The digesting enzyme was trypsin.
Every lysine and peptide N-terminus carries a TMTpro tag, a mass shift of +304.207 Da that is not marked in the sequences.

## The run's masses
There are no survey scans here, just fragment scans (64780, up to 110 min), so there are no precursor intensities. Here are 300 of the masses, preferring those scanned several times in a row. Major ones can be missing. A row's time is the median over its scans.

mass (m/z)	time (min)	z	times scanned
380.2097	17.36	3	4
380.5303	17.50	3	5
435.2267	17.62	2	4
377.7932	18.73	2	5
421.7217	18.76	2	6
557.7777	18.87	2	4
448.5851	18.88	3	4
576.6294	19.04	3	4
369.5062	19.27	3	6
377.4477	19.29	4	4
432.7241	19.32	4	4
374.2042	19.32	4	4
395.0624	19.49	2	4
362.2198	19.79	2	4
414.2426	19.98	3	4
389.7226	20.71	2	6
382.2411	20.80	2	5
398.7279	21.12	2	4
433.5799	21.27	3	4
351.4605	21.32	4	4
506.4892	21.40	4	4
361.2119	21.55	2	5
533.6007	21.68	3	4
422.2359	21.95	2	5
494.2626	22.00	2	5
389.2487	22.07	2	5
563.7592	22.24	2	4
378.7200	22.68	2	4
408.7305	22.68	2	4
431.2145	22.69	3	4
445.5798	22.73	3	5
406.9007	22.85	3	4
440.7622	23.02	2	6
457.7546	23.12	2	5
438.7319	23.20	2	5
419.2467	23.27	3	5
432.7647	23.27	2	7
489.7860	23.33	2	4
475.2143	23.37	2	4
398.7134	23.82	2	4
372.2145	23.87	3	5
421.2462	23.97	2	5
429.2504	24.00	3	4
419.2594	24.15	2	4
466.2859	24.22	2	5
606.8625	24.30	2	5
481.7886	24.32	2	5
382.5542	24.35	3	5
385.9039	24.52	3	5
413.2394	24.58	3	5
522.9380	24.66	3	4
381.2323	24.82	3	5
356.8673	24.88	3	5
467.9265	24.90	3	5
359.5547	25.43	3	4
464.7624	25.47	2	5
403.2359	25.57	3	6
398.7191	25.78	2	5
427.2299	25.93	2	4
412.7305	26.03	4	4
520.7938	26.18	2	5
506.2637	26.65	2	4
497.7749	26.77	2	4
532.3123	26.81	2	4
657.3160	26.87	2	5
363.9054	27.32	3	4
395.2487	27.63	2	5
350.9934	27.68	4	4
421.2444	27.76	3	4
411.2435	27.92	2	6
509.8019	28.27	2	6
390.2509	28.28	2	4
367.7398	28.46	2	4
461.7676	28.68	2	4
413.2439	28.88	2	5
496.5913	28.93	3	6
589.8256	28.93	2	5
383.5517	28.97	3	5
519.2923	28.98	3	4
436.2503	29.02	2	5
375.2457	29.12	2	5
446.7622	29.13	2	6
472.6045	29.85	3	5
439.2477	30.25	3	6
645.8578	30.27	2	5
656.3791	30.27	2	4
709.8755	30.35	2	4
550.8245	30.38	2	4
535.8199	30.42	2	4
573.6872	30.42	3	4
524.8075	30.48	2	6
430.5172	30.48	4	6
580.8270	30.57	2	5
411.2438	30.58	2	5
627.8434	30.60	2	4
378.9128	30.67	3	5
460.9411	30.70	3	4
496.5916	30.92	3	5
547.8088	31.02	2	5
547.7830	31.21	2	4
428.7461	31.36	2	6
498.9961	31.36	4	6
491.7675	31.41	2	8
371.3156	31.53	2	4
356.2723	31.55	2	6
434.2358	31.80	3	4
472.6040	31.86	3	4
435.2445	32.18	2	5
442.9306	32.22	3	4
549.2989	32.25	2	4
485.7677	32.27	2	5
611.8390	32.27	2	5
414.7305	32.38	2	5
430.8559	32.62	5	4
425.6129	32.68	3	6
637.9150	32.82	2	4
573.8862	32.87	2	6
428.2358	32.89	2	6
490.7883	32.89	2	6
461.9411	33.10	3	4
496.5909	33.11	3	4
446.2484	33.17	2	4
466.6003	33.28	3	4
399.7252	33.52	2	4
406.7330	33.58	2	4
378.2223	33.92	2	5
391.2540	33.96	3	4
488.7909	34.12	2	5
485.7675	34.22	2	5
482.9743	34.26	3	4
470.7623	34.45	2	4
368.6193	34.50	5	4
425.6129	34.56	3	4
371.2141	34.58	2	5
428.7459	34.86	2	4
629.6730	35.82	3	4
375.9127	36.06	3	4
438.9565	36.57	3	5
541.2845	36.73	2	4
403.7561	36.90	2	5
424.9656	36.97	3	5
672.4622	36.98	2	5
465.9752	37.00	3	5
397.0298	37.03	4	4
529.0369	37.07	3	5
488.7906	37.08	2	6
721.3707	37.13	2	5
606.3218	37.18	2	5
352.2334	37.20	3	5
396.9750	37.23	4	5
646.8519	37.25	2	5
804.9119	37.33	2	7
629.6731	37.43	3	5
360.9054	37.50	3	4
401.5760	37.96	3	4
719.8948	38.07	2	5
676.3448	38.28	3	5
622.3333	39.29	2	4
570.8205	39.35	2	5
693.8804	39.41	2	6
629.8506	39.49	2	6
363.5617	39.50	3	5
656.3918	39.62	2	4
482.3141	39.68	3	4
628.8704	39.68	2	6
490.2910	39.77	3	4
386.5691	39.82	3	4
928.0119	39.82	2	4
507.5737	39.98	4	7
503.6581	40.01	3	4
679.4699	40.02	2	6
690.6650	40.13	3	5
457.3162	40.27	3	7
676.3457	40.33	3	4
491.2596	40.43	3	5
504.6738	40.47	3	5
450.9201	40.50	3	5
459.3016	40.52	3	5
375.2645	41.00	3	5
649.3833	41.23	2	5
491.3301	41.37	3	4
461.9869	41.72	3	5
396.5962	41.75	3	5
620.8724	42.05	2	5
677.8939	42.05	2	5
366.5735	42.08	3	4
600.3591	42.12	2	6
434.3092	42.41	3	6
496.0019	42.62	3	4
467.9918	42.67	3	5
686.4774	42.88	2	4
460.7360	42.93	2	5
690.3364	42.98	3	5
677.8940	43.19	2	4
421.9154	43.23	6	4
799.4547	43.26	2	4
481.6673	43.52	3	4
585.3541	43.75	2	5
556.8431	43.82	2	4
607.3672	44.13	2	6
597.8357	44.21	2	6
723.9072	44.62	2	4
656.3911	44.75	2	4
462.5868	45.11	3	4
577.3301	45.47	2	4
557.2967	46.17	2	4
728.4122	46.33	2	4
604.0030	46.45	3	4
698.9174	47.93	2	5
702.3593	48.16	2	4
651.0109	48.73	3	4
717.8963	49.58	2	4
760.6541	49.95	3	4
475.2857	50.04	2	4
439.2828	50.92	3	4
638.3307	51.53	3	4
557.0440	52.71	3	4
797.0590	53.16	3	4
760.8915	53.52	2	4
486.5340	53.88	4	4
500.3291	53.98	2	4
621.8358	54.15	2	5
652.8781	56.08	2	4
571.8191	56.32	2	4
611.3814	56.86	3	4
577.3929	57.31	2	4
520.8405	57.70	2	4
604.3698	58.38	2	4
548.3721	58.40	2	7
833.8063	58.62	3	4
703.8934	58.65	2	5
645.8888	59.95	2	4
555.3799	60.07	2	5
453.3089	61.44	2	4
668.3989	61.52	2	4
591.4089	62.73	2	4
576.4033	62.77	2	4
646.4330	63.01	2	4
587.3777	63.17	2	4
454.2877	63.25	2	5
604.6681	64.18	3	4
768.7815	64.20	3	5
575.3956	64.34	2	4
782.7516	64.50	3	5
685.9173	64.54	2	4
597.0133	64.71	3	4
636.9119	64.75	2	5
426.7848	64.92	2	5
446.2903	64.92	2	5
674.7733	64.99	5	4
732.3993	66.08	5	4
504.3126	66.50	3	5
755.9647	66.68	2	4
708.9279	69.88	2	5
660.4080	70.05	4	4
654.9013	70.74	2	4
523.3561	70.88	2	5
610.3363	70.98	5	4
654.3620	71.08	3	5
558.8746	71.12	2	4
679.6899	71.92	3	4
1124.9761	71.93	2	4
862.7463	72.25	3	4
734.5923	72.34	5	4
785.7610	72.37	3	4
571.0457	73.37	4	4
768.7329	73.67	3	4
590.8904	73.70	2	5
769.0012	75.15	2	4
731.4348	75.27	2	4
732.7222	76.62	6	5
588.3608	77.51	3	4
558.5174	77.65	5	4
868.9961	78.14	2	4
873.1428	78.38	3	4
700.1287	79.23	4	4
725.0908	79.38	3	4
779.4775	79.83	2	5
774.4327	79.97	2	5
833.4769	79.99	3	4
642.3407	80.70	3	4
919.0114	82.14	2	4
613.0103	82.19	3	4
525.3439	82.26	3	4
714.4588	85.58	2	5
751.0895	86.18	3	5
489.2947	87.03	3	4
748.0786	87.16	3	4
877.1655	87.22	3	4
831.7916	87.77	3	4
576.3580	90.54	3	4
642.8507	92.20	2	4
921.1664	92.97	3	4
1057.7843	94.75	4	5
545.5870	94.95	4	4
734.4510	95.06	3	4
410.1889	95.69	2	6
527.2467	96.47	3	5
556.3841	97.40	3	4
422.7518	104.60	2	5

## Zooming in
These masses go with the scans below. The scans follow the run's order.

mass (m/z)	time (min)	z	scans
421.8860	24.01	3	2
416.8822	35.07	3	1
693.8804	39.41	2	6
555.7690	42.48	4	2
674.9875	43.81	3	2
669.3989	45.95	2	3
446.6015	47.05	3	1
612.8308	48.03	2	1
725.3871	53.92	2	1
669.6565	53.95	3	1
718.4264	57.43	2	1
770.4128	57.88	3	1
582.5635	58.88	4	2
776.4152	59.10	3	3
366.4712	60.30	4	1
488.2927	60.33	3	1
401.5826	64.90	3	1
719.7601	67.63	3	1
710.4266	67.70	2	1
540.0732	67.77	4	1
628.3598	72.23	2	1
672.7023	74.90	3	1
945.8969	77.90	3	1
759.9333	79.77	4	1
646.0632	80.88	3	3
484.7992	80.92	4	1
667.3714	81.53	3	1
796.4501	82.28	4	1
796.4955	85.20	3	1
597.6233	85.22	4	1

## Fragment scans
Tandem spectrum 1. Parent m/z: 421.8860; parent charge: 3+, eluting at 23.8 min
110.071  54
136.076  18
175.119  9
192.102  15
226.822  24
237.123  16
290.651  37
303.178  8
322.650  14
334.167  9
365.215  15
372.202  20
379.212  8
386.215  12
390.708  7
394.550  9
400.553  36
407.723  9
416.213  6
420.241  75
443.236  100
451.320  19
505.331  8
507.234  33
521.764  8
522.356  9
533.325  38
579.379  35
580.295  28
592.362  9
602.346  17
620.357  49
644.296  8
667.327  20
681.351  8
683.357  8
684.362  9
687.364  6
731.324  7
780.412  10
Fragment assignments:
  175.119 y1
  303.178 y2
  507.234 y4
  644.296 y5
  322.650 y5++
  731.324 y6
  420.241 b1
  533.325 b2
  620.357 b3
  379.212 b4++
  407.723 b5++
  386.215 y3-CH4SO
  443.236 y4-CH4SO
  580.295 y5-CH4SO
  290.651 y5-CH4SO++
  667.327 y6-CH4SO
  780.412 y7-CH4SO
  602.346 b3-H2O
  505.331 a2
  592.362 a3
  400.553 parent-CH4SO+++
  416.213 parent-NH3+++
  110.071 imm H
Suggested sequence: DLSHGM[+15.9949]QR
Chance of being right: 99%
Competing matches: none close

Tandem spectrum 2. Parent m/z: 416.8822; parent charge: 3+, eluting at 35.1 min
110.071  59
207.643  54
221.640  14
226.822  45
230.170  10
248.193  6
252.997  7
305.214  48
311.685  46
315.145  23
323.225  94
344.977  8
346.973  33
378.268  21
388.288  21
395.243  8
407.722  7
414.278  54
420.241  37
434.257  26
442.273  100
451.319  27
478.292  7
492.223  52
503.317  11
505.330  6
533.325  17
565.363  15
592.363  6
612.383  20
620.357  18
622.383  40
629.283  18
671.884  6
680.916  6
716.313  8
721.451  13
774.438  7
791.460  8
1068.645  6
Relative to scan 1, the neutral mass is about 15.01 Da lighter. The peaks in common include that scan's b1, b2, b3 and b5++. Moved by the same mass, divided by the ion's charge: scan 1's y4 to 492.223, y5 to 629.283, y5++ to 315.145, y6 to 716.313.
Fragment assignments:
  492.223 y4
  629.283 y5
  315.145 y5++
  716.313 y6
  420.241 b1
  533.325 b2
  620.357 b3
  407.722 b5++
  505.330 a2
  592.363 a3
  110.071 imm H
  305.214 whole tag
Suggested sequence: DLSHGMQ[+0.9840]R
Chance of being right: 95%
Competing matches: none close

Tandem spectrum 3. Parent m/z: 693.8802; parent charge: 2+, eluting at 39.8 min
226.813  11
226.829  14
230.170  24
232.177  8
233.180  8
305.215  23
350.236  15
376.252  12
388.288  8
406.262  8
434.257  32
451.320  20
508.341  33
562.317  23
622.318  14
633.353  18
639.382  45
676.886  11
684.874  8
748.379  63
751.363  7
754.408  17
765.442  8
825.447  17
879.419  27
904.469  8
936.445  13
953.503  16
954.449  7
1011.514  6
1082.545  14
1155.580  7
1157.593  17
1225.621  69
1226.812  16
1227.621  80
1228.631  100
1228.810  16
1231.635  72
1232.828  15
Fragment assignments:
  451.320 y1
  508.341 y2
  639.382 y3
  754.408 y4
  825.447 y5
  953.503 y6
  434.257 b1
  562.317 b2
  633.353 b3
  748.379 b4
  879.419 b5
  936.445 b6
  406.262 a1
  684.874 parent-H2O++
  305.215 whole tag
Suggested sequence: EQADMGK
Chance of being right: 99%
Competing matches: none close
Apparently also in the isolation window: AMDEQGK [z=2] - b3 622.318, b4 751.363, y4 765.442, y6 1011.514

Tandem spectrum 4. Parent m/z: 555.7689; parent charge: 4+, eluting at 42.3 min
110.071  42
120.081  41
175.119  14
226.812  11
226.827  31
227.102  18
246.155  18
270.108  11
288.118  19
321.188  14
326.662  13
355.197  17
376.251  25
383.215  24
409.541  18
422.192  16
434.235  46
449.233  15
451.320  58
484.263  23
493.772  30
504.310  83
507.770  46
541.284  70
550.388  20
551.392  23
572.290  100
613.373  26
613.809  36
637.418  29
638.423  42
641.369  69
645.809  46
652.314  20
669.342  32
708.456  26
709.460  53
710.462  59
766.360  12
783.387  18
Fragment assignments:
  175.119 y1
  246.155 y2
  383.215 y3
  484.263 y4
  541.284 y5
  669.342 y6
  783.387 y7
  376.251 b1
  504.310 b2
  641.369 b3
  321.188 b3++
  434.235 b5++
  507.770 b6++
  572.290 b7++
  645.809 b8++
  652.314 y6-NH3
  326.662 y6-NH3++
  766.360 y7-NH3
  613.373 a3
  227.102 int. PE
  110.071 imm H
  120.081 imm F
Suggested sequence: AQHPEFEM[+15.9949]FNQGTHAR
Chance of being right: 99%
Competing matches: none close

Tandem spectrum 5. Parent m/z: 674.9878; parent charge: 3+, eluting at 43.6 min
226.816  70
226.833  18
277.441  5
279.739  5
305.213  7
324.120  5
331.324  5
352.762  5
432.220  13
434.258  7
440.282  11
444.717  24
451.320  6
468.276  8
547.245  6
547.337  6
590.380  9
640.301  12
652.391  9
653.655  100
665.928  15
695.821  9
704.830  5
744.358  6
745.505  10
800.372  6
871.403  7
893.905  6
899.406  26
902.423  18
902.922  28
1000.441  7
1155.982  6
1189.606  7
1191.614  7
Fragment assignments:
  432.220 y3
  547.245 y4
  444.717 y8++
  640.301 y11++
  704.830 y12++
  468.276 b1
  744.358 b3
  800.372 y7-NH3
  871.403 y8-NH3
  1000.441 y9-NH3
  695.821 y12-H2O++
  440.282 a1
  653.655 parent-CH4SO+++
  305.213 whole tag
Suggested sequence: YM[+15.9949]EYVEAGGRDQER
Chance of being right: 90%
Competing matches: none close

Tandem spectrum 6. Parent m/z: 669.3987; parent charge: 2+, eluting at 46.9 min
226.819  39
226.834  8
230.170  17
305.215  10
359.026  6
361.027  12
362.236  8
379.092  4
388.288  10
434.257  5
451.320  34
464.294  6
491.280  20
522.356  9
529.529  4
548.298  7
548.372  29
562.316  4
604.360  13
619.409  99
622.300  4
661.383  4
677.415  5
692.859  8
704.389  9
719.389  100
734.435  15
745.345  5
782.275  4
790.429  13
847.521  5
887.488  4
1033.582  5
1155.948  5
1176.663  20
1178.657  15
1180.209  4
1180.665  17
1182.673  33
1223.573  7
Fragment assignments:
  451.320 y1
  522.356 y2
  619.409 y3
  734.435 y4
  847.521 y5
  362.236 b1
  491.280 b2
  604.360 b3
  719.389 b4
  887.488 b6
  305.215 whole tag
Suggested sequence: GEIDPAK
Chance of being right: 99%
Competing matches: none close

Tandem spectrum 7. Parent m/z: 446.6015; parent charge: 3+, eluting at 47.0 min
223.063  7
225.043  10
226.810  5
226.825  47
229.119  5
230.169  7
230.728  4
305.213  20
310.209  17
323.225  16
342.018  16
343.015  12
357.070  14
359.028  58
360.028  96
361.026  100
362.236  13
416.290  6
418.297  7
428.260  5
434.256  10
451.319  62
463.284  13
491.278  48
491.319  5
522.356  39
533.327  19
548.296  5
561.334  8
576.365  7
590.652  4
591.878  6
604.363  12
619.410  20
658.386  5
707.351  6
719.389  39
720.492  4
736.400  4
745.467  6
The same neutral mass as scan 6, in a different charge state and at about the same time. Recurring here: scan 6's b1, b2, b3, b4, y1, y2 and y3.
Fragment assignments:
  451.319 y1
  522.356 y2
  619.410 y3
  310.209 y3++
  362.236 b1
  491.278 b2
  604.363 b3
  719.389 b4
  463.284 a2
  576.365 a3
  305.213 whole tag
Suggested sequence: GEIDPAK
Chance of being right: 99%
Competing matches: none close

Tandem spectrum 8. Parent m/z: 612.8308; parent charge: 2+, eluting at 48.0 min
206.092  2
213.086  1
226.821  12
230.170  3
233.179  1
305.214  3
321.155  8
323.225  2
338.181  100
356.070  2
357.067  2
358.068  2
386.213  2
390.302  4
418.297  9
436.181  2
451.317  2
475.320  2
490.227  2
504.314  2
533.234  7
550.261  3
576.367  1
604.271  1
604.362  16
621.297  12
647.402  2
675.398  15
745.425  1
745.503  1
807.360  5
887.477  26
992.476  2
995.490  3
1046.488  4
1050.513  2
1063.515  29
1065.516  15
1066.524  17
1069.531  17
Fragment assignments:
  338.181 y2
  550.261 y4
  621.297 y5
  807.360 y7
  418.297 b1
  475.320 b2
  604.362 b3
  675.398 b4
  887.477 b6
  321.155 y2-NH3
  436.181 y3-NH3
  533.234 y4-NH3
  604.271 y5-NH3
  390.302 a1
  576.367 a3
  647.402 a4
  213.086 int. PD
  305.214 whole tag
Suggested sequence: LGEAPDYR
Chance of being right: 98%
Competing matches: none close

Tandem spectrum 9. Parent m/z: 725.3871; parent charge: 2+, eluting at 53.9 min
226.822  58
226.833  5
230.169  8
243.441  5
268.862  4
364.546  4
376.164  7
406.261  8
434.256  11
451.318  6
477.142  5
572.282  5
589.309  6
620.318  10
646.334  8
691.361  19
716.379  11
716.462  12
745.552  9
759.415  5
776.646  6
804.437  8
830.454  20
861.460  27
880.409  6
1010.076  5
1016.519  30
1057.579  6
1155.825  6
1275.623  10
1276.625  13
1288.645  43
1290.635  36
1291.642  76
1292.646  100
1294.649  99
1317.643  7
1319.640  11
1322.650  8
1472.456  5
Fragment assignments:
  589.309 y5
  646.334 y6
  759.415 y7
  830.454 y8
  1016.519 y10
  434.256 b1
  620.318 b3
  691.361 b4
  804.437 b5
  861.460 b6
  1057.579 b8
  376.164 y3-NH3
  572.282 y5-NH3
  406.261 a1
  716.379 parent-H2O++
Suggested sequence: EGEALGPVMSR
Chance of being right: 99%
Competing matches: none close

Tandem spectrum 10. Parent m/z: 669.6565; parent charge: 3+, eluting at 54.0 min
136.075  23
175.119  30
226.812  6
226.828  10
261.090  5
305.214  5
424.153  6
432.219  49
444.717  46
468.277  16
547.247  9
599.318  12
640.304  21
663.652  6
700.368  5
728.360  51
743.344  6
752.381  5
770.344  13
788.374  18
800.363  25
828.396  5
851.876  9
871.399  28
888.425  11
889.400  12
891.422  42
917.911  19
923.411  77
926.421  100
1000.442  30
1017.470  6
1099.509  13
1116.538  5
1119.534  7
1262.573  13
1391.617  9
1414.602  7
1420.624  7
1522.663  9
Against scan 5, this peptide measures about 15.99 Da lighter. The peaks in common include scan 5's b1, y3, y4, y8++ and y11++. Shifted by that mass: that scan's b3 to 728.360.
Fragment assignments:
  175.119 y1
  432.219 y3
  547.247 y4
  888.425 y8
  444.717 y8++
  1017.470 y9
  1116.538 y10
  640.304 y11++
  770.344 y13++
  468.277 b1
  599.318 b2
  728.360 b3
  891.422 b4
  1119.534 b6
  788.374 b11++
  743.344 y6-NH3
  800.363 y7-NH3
  871.399 y8-NH3
  1000.442 y9-NH3
  1099.509 y10-NH3
  1262.573 y11-NH3
  1391.617 y12-NH3
  1522.663 y13-NH3
  700.368 a3
  663.652 parent-H2O+++
  261.090 int. ME
  424.153 int. MEY
  136.075 imm Y
  305.214 whole tag
Suggested sequence: YMEYVEAGGRDQER
Chance of being right: 99%
Competing matches: none close

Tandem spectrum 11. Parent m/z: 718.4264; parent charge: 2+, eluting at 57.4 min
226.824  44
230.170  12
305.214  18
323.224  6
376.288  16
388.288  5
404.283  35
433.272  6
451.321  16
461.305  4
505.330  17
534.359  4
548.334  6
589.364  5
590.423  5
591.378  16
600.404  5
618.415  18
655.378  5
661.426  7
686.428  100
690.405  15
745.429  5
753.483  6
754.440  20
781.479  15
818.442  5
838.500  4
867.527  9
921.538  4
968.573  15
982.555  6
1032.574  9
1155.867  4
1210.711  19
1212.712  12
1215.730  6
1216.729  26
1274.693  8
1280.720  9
Fragment assignments:
  451.321 y1
  655.378 y3
  818.442 y4
  1032.574 y6
  404.283 b1
  505.330 b2
  618.415 b3
  781.479 b4
  838.500 b5
  534.359 y2-CH4SO
  591.378 y3-CH4SO
  754.440 y4-CH4SO
  867.527 y5-CH4SO
  968.573 y6-CH4SO
  600.404 b3-H2O
  921.538 b6-CH4SO
  376.288 a1
  590.423 a3
  753.483 a4
  686.428 parent-CH4SO++
  305.214 whole tag
Suggested sequence: VTIYGM[+15.9949]K
Chance of being right: 99%
Competing matches: none close

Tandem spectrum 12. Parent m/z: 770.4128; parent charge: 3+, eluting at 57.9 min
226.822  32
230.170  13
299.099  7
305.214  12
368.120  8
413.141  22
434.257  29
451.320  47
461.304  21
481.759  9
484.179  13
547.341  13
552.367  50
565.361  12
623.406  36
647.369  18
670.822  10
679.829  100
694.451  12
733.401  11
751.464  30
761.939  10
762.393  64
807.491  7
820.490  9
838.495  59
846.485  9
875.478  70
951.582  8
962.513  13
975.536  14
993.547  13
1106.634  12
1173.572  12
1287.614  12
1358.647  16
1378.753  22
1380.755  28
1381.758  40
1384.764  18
Fragment assignments:
  451.320 y1
  552.367 y2
  623.406 y3
  751.464 y5
  838.495 y6
  951.582 y7
  461.304 b2
  647.369 b4
  762.393 b5
  875.478 b6
  962.513 b7
  1173.572 b10
  1287.614 b11
  1358.647 b12
  820.490 y6-H2O
  299.099 int. SD[-18.0106]GG
  305.214 whole tag
Suggested sequence: GVGEDISD[-18.0106]GGNAISGAATK
Chance of being right: 85%
Competing matches: none close

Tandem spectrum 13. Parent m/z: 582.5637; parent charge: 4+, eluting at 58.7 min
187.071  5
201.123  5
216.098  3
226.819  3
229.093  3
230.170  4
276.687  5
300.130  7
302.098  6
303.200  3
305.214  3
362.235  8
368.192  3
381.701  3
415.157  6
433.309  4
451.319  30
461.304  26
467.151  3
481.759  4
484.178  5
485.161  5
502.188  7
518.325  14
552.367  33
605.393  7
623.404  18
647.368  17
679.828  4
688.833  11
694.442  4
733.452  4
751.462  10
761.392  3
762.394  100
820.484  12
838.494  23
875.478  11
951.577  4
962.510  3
Compared with scan 12, the neutral mass is about 18.01 Da heavier. The peaks in common include that scan's b6, b7, y1, y2, y3, y5, y6 and y7.
Fragment assignments:
  451.319 y1
  552.367 y2
  276.687 y2++
  623.404 y3
  694.442 y4
  751.462 y5
  838.494 y6
  951.577 y7
  362.235 b1
  461.304 b2
  518.325 b3
  647.368 b4
  762.394 b5
  875.478 b6
  962.510 b7
  605.393 y3-H2O
  303.200 y3-H2O++
  733.452 y5-H2O
  820.484 y6-H2O
  433.309 a2
  187.071 int. GE
  201.123 int. IS
  216.098 int. SGA
  229.093 int. GGN
  300.130 int. GGNA
  302.098 int. GED
  305.214 whole tag
Suggested sequence: GVGEDISDGGNAISGAATK
Chance of being right: 99%
Competing matches: none close

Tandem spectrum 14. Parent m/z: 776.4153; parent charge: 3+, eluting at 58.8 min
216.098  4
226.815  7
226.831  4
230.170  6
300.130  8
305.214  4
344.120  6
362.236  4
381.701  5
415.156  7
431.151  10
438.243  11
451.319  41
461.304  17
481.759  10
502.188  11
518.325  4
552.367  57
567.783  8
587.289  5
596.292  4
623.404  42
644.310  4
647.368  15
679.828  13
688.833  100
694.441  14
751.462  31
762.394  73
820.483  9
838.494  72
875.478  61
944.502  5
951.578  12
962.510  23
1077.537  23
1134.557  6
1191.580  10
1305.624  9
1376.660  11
The same neutral mass as scan 13, at another charge and at about the same time. Shared peaks include scan 13's b7, y1, y2, y3, y4, y5, y6 and y7.
Fragment assignments:
  451.319 y1
  552.367 y2
  623.404 y3
  694.441 y4
  751.462 y5
  838.494 y6
  951.578 y7
  362.236 b1
  461.304 b2
  518.325 b3
  647.368 b4
  762.394 b5
  875.478 b6
  962.510 b7
  1077.537 b8
  1134.557 b9
  1191.580 b10
  1305.624 b11
  1376.660 b12
  820.483 y6-H2O
  944.502 b7-H2O
  216.098 int. SGA
  300.130 int. GGNA
  344.120 int. DGGN
  305.214 whole tag
Suggested sequence: GVGEDISDGGNAISGAATK
Chance of being right: 99%
Competing matches: none close

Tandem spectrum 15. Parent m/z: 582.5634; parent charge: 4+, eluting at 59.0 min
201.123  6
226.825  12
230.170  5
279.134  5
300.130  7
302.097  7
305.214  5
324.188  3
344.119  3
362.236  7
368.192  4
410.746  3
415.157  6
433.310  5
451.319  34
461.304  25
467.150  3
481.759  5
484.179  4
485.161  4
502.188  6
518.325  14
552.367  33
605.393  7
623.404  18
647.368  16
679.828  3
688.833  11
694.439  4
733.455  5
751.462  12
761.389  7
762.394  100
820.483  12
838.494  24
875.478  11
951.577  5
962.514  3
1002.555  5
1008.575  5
The same neutral mass as scan 14, at another charge and at about the same time. The peaks in common include scan 14's b7, y1, y2, y3, y4, y5, y6 and y7.
Fragment assignments:
  451.319 y1
  552.367 y2
  623.404 y3
  694.439 y4
  751.462 y5
  838.494 y6
  951.577 y7
  362.236 b1
  461.304 b2
  518.325 b3
  647.368 b4
  762.394 b5
  875.478 b6
  962.514 b7
  605.393 y3-H2O
  733.455 y5-H2O
  820.483 y6-H2O
  410.746 y6-H2O++
  433.310 a2
  201.123 int. IS
  300.130 int. GGNA
  302.097 int. GED
  344.119 int. DGGN
  305.214 whole tag
Suggested sequence: GVGEDISDGGNAISGAATK
Chance of being right: 99%
Competing matches: none close

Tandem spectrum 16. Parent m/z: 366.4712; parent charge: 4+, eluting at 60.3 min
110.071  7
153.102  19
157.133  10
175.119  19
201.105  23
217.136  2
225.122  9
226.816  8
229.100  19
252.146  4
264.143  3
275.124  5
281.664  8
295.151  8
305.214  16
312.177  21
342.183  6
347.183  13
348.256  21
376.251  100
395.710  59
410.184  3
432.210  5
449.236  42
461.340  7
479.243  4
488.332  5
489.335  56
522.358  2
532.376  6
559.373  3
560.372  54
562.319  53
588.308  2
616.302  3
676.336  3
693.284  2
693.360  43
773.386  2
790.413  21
Fragment assignments:
  175.119 y1
  312.177 y2
  449.236 y3
  225.122 y3++
  562.319 y4
  281.664 y4++
  693.360 y5
  347.183 y5++
  790.413 y6
  395.710 y6++
  264.143 y6+++
  376.251 b1
  489.335 b2
  560.372 b3
  295.151 y2-NH3
  432.210 y3-NH3
  676.336 y5-NH3
  773.386 y6-NH3
  348.256 a1
  461.340 a2
  532.376 a3
  201.105 int. PM-CO
  229.100 int. PM
  275.124 int. HH
  342.183 int. LPM
  479.243 int. PMIH
  616.302 int. PMIHH
  110.071 imm H
  305.214 whole tag
Suggested sequence: ALALPMIHHR
Chance of being right: 99%
Competing matches: none close

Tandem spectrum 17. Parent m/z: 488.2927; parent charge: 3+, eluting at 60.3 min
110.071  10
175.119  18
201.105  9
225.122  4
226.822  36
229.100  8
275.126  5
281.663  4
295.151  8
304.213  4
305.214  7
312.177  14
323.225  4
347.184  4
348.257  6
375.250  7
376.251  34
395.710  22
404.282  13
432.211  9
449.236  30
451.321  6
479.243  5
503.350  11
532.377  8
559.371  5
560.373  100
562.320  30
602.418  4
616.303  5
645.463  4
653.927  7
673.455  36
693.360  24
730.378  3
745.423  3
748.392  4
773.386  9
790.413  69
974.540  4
Same neutral mass as scan 16, in a different charge state and at about the same time. Shared peaks include that scan's y3, y3++, y4, y4++, y5, y5++, y6 and y6++.
Fragment assignments:
  175.119 y1
  312.177 y2
  449.236 y3
  225.122 y3++
  562.320 y4
  281.663 y4++
  693.360 y5
  347.184 y5++
  790.413 y6
  395.710 y6++
  974.540 y8
  376.251 b1
  560.373 b3
  673.455 b4
  295.151 y2-NH3
  432.211 y3-NH3
  773.386 y6-NH3
  348.257 a1
  532.377 a3
  645.463 a4
  201.105 int. PM-CO
  229.100 int. PM
  275.126 int. HH
  479.243 int. PMIH
  616.303 int. PMIHH
  110.071 imm H
  305.214 whole tag
Suggested sequence: ALALPMIHHR
Chance of being right: 99%
Competing matches: none close

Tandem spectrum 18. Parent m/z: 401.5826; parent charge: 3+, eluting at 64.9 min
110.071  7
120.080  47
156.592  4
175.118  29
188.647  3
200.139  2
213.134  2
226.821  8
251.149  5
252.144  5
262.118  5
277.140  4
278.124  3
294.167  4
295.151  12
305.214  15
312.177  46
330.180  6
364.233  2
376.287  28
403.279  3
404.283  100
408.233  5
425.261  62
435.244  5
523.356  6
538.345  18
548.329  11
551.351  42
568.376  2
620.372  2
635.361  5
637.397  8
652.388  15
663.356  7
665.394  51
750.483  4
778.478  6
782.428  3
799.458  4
Fragment assignments:
  175.118 y1
  312.177 y2
  156.592 y2++
  425.261 y3
  213.134 y3++
  538.345 y4
  652.388 y5
  799.458 y6
  404.283 b1
  551.351 b2
  665.394 b3
  778.478 b4
  294.167 y2-H2O
  295.151 y2-NH3
  408.233 y3-NH3
  635.361 y5-NH3
  782.428 y6-NH3
  376.287 a1
  523.356 a2
  637.397 a3
  750.483 a4
  251.149 int. IH
  262.118 int. FN
  364.233 int. IIH
  110.071 imm H
  120.080 imm F
  305.214 whole tag
Suggested sequence: VFNIIHR
Chance of being right: 99%
Competing matches: none close

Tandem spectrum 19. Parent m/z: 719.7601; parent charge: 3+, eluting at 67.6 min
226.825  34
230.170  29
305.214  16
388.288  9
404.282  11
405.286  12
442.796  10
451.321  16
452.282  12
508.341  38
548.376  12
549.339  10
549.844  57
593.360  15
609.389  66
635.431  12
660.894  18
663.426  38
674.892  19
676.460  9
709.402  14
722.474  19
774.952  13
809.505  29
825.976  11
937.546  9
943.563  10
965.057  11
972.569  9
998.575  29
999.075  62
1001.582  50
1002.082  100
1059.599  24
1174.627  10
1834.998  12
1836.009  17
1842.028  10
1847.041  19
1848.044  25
Fragment assignments:
  451.321 y1
  508.341 y2
  609.389 y3
  722.474 y4
  809.505 y5
  972.569 y6
  1059.599 y7
  1174.627 y8
  452.282 b1
  442.796 b2++
  549.844 b4++
  593.360 b5++
  674.892 b6++
  774.952 b8++
  709.402 b7-H2O++
  305.214 whole tag
Suggested sequence: FKVDSYSITGK
Chance of being right: 99%
Competing matches: none close

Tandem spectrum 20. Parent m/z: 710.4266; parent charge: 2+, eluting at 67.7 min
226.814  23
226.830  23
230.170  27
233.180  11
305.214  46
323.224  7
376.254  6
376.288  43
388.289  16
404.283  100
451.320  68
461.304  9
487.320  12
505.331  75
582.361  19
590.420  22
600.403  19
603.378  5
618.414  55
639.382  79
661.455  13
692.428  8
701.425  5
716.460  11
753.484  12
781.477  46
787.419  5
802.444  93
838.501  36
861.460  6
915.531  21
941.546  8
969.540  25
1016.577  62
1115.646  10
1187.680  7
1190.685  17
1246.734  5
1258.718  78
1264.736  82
Compared with scan 11, this peptide measures about 16.00 Da lighter. Recurring here: that scan's b1, b2, b3, b4, b5 and y1. Shifted by that mass: that scan's y3 to 639.382, y4 to 802.444, y6 to 1016.577.
Fragment assignments:
  451.320 y1
  582.361 y2
  639.382 y3
  802.444 y4
  915.531 y5
  1016.577 y6
  404.283 b1
  505.331 b2
  618.414 b3
  781.477 b4
  838.501 b5
  969.540 b6
  487.320 b2-H2O
  600.403 b3-H2O
  376.288 a1
  590.420 a3
  753.484 a4
  941.546 a6
  701.425 parent-H2O++
  305.214 whole tag
Suggested sequence: VTIYGMK
Chance of being right: 99%
Competing matches: none close

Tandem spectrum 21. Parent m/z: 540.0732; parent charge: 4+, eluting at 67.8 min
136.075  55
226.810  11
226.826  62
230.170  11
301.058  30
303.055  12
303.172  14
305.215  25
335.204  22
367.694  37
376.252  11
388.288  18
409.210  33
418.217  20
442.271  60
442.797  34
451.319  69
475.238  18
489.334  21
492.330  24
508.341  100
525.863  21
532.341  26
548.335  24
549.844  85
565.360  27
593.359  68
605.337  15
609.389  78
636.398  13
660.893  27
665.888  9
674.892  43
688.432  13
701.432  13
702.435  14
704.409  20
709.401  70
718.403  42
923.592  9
Same neutral mass as scan 19, in a different charge state and at about the same time. The peaks in common include that scan's b2++, b4++, b5++, b6++, y1, y2 and y3.
Fragment assignments:
  451.319 y1
  508.341 y2
  609.389 y3
  442.797 b2++
  492.330 b3++
  549.844 b4++
  593.359 b5++
  674.892 b6++
  718.403 b7++
  665.888 b6-H2O++
  709.401 b7-H2O++
  136.075 imm Y
  305.215 whole tag
Suggested sequence: FKVDSYSITGK
Chance of being right: 99%
Competing matches: none close

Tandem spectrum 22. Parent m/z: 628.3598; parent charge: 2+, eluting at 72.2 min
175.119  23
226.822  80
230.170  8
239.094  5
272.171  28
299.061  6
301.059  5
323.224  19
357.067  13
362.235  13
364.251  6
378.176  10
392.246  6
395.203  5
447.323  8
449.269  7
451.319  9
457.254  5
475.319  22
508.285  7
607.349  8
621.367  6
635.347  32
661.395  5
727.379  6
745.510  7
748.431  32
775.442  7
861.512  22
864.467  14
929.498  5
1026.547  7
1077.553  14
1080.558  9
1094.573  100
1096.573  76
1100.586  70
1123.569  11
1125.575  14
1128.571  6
Fragment assignments:
  175.119 y1
  395.203 y3
  508.285 y4
  621.367 y5
  864.467 y7
  392.246 b1
  449.269 b2
  635.347 b3
  748.431 b4
  861.512 b5
  378.176 y3-NH3
  364.251 a1
  607.349 a3
Suggested sequence: SGWLLYGR
Chance of being right: 99%
Competing matches: none close

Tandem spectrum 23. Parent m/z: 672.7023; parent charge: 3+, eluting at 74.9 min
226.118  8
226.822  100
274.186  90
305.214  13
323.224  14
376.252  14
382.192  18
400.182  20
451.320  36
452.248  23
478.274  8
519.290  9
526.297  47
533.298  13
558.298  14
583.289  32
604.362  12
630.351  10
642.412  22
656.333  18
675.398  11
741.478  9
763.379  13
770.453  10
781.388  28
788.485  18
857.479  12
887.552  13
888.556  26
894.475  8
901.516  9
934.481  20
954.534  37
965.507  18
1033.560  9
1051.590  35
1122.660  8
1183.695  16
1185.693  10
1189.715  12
Fragment assignments:
  558.298 y5
  770.453 y7
  857.479 y8
  954.534 y9
  1051.590 y10
  526.297 y10++
  452.248 b1
  583.289 b2
  781.388 b4
  894.475 b5
  965.507 b6
  519.290 b2-CH4SO
  763.379 b4-H2O
  901.516 b6-CH4SO
  305.214 whole tag
Suggested sequence: M[+15.9949]MPTLAPPSVLSAPQR
Chance of being right: 95%
Competing matches: MM[+15.9949]PTLAPPSVLSAPQR, probability 5%

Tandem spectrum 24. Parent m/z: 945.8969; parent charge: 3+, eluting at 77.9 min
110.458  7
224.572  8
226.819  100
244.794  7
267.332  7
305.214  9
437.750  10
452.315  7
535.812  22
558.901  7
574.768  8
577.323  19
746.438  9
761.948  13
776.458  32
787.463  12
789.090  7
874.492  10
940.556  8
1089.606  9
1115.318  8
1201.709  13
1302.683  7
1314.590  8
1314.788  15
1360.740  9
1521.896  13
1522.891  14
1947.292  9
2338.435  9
Fragment assignments:
  776.458 y5
  1521.896 y9
  577.323 b3
  787.463 b5
  874.492 b6
  1201.709 b9
  1314.788 b10
  1522.891 b12-H2O
  746.438 int. PESK
  305.214 whole tag
Suggested sequence: QGSPLSLTLIPESKPGNGK
Chance of being right: 90%
Competing matches: none close

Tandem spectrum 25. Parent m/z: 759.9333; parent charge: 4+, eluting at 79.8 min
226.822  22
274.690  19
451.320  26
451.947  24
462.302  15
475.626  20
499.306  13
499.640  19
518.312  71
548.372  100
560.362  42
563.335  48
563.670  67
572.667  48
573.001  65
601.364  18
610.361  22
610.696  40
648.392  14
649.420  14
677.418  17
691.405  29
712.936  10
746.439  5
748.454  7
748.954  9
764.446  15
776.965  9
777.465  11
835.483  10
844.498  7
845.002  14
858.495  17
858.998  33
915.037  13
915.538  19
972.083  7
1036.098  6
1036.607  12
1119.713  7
Fragment assignments:
  451.320 y1
  548.372 y2
  274.690 y2++
  649.420 y3
  764.446 y4
  835.483 y5
  462.302 b2++
  1119.713 b4
  560.362 b4++
  677.418 b6++
  451.947 b6+++
  712.936 b7++
  475.626 b7+++
  748.454 b8++
  499.306 b8+++
  776.965 b9++
  518.312 b9+++
  858.495 b10++
  572.667 b10+++
  915.037 b11++
  610.361 b11+++
  1036.098 b13++
  746.439 y4-H2O
  499.640 b8+++ isotope
  573.001 b10+++ isotope
  610.696 b11+++ isotope
  748.954 b8++ isotope
  777.465 b9++ isotope
  858.998 b10++ isotope
  915.538 b11++ isotope
  1036.607 b13++ isotope
Suggested sequence: WKPVPHAAGYIIEMADTPK
Chance of being right: 99%
Competing matches: none close

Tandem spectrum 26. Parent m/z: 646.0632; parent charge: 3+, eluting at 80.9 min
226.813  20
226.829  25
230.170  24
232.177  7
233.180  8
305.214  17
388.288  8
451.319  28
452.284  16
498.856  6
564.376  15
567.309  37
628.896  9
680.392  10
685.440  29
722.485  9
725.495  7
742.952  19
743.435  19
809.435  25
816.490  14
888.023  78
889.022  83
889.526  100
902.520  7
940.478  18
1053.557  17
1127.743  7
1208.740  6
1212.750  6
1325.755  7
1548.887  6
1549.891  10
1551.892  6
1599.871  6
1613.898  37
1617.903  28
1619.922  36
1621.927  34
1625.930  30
Fragment assignments:
  451.319 y1
  498.856 y3++
  1127.743 y4
  564.376 y4++
  628.896 y5++
  685.440 y6++
  742.952 y7++
  452.284 b1
  567.309 b2
  680.392 b3
  809.435 b4
  940.478 b5
  1053.557 b6
  743.435 b7++
  305.214 whole tag
Suggested sequence: FDLEMLKK
Chance of being right: 99%
Competing matches: none close

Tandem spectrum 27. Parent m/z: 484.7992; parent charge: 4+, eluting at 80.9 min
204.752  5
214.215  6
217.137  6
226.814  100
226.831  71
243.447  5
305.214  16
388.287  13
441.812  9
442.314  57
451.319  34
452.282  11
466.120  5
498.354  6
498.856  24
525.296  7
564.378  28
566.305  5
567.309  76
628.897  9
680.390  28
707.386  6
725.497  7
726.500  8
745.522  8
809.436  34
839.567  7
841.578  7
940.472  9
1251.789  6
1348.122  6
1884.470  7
Same neutral mass as scan 26, in a different charge state and at about the same time. Recurring here: scan 26's b2, b3, b4, b5, y1, y3++, y4++ and y5++.
Fragment assignments:
  451.319 y1
  442.314 y2++
  498.856 y3++
  564.378 y4++
  628.897 y5++
  452.282 b1
  567.309 b2
  680.390 b3
  809.436 b4
  940.472 b5
  305.214 whole tag
Suggested sequence: FDLEMLKK
Chance of being right: 99%
Competing matches: none close

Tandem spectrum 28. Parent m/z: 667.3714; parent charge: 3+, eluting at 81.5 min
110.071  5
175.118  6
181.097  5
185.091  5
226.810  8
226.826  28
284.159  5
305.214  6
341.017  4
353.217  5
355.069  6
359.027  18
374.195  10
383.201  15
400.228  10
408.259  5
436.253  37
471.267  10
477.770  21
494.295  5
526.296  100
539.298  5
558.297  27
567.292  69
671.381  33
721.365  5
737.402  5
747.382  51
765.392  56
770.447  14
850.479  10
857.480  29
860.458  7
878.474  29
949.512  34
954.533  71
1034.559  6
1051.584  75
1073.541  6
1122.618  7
Against scan 23, this peptide measures about 15.99 Da lighter. Shared peaks include scan 23's y5, y7, y8, y9, y10 and y10++. Shifted by that mass: scan 23's b1 to 436.253, b2 to 567.292, b4 to 765.392, b5 to 878.474, b6 to 949.512.
Fragment assignments:
  175.118 y1
  400.228 y3
  471.267 y4
  558.297 y5
  671.381 y6
  770.447 y7
  857.480 y8
  954.533 y9
  477.770 y9++
  1051.584 y10
  526.296 y10++
  1122.618 y11
  436.253 b1
  567.292 b2
  765.392 b4
  878.474 b5
  949.512 b6
  383.201 y3-NH3
  1034.559 y10-NH3
  747.382 b4-H2O
  860.458 b5-H2O
  408.259 a1
  539.298 a2
  737.402 a4
  850.479 a5
  185.091 int. PS
  284.159 int. PSV
  494.295 int. PPSVL
  305.214 whole tag
Suggested sequence: MMPTLAPPSVLSAPQR
Chance of being right: 99%
Competing matches: none close

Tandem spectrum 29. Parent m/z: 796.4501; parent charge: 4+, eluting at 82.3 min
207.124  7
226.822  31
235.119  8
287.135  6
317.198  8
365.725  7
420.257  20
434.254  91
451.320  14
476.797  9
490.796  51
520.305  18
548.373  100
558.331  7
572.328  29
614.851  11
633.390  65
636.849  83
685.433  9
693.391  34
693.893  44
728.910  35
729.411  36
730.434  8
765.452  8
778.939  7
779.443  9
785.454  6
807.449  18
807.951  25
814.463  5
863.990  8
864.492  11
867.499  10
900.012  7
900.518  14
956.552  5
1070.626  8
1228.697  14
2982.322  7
Fragment assignments:
  451.320 y1
  548.373 y2
  685.433 y3
  900.518 y5
  1070.626 y7
  1228.697 y9
  614.851 y9++
  778.939 y13++
  807.449 y14++
  863.990 y15++
  520.305 b2
  633.390 b3
  867.499 b5
  434.254 b5++
  490.796 b6++
  572.328 b7++
  636.849 b8++
  693.391 b9++
  728.910 b10++
  785.454 b11++
  207.124 int. PH-CO
  235.119 int. PH
  287.135 int. GGTA
  693.893 b9++ isotope
  729.411 b10++ isotope
  779.443 y13++ isotope
  807.951 y14++ isotope
  864.492 y15++ isotope
Suggested sequence: NTLPHLYELALGGTAVGTGLNTHPK
Chance of being right: 99%
Competing matches: none close

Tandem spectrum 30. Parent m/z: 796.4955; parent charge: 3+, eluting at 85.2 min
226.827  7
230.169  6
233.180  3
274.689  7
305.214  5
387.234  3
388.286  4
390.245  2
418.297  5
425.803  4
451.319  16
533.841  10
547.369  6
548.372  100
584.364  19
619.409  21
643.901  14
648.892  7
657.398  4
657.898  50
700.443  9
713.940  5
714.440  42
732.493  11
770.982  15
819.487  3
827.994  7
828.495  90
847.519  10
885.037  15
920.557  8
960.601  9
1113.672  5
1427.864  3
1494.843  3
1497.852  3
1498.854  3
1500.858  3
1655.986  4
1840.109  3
Fragment assignments:
  451.319 y1
  548.372 y2
  274.689 y2++
  619.409 y3
  732.493 y4
  847.519 y5
  960.601 y6
  657.398 y12+++
  418.297 b1
  425.803 b2++
  533.841 b4++
  584.364 b5++
  657.898 b6++
  1427.864 b7
  714.440 b7++
  770.982 b8++
  1655.986 b9
  828.495 b9++
  885.037 b10++
  1840.109 b11
  920.557 b11++
  648.892 b6-H2O++
  819.487 b9-H2O++
  305.214 whole tag
Suggested sequence: LKSETFILDLAPK
Chance of being right: 99%
Competing matches: none close

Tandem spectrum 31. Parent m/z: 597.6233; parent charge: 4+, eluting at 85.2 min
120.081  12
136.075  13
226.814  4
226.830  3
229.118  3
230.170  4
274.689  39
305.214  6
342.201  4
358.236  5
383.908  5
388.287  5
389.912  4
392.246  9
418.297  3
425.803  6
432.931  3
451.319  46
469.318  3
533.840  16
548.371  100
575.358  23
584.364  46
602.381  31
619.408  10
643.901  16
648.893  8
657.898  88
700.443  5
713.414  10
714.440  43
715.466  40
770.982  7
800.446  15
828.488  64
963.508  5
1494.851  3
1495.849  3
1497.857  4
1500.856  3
Same neutral mass as scan 30, in a different charge state and at about the same time. Recurring here: that scan's b6++, b7++, b8++, b9++, y1, y2, y2++ and y3.
Fragment assignments:
  451.319 y1
  548.371 y2
  274.689 y2++
  619.408 y3
  418.297 b1
  425.803 b2++
  469.318 b3++
  533.840 b4++
  584.364 b5++
  657.898 b6++
  714.440 b7++
  770.982 b8++
  828.488 b9++
  602.381 y3-NH3
  715.466 y4-NH3
  358.236 y4-NH3++
  575.358 b5-H2O++
  648.893 b6-H2O++
  229.118 int. LD
  342.201 int. ILD
  120.081 imm F
  305.214 whole tag
Suggested sequence: LKSETFILDLAPK
Chance of being right: 99%
Competing matches: none close

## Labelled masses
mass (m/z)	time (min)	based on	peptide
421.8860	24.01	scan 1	DLSHGM[+15.9949]QR
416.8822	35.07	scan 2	DLSHGMQ[+0.9840]R
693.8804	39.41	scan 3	EQADMGK
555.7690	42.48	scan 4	AQHPEFEM[+15.9949]FNQGTHAR
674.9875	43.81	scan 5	YM[+15.9949]EYVEAGGRDQER
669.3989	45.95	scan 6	GEIDPAK
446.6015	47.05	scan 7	GEIDPAK
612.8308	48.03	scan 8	LGEAPDYR
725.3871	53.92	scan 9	EGEALGPVMSR
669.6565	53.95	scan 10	YMEYVEAGGRDQER
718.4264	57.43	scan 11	VTIYGM[+15.9949]K
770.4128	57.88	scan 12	GVGEDISD[-18.0106]GGNAISGAATK
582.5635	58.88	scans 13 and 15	GVGEDISDGGNAISGAATK
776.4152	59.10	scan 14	GVGEDISDGGNAISGAATK
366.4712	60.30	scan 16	ALALPMIHHR
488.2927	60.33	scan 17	ALALPMIHHR
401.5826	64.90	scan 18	VFNIIHR
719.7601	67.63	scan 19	FKVDSYSITGK
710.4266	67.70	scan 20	VTIYGMK
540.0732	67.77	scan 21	FKVDSYSITGK
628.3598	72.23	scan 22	SGWLLYGR
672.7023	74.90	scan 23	M[+15.9949]MPTLAPPSVLSAPQR (site uncertain)
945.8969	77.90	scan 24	QGSPLSLTLIPESKPGNGK
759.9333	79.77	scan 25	WKPVPHAAGYIIEMADTPK
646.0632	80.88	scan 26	FDLEMLKK
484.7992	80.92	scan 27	FDLEMLKK
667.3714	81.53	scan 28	MMPTLAPPSVLSAPQR
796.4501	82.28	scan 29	NTLPHLYELALGGTAVGTGLNTHPK
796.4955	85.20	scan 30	LKSETFILDLAPK
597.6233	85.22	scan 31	LKSETFILDLAPK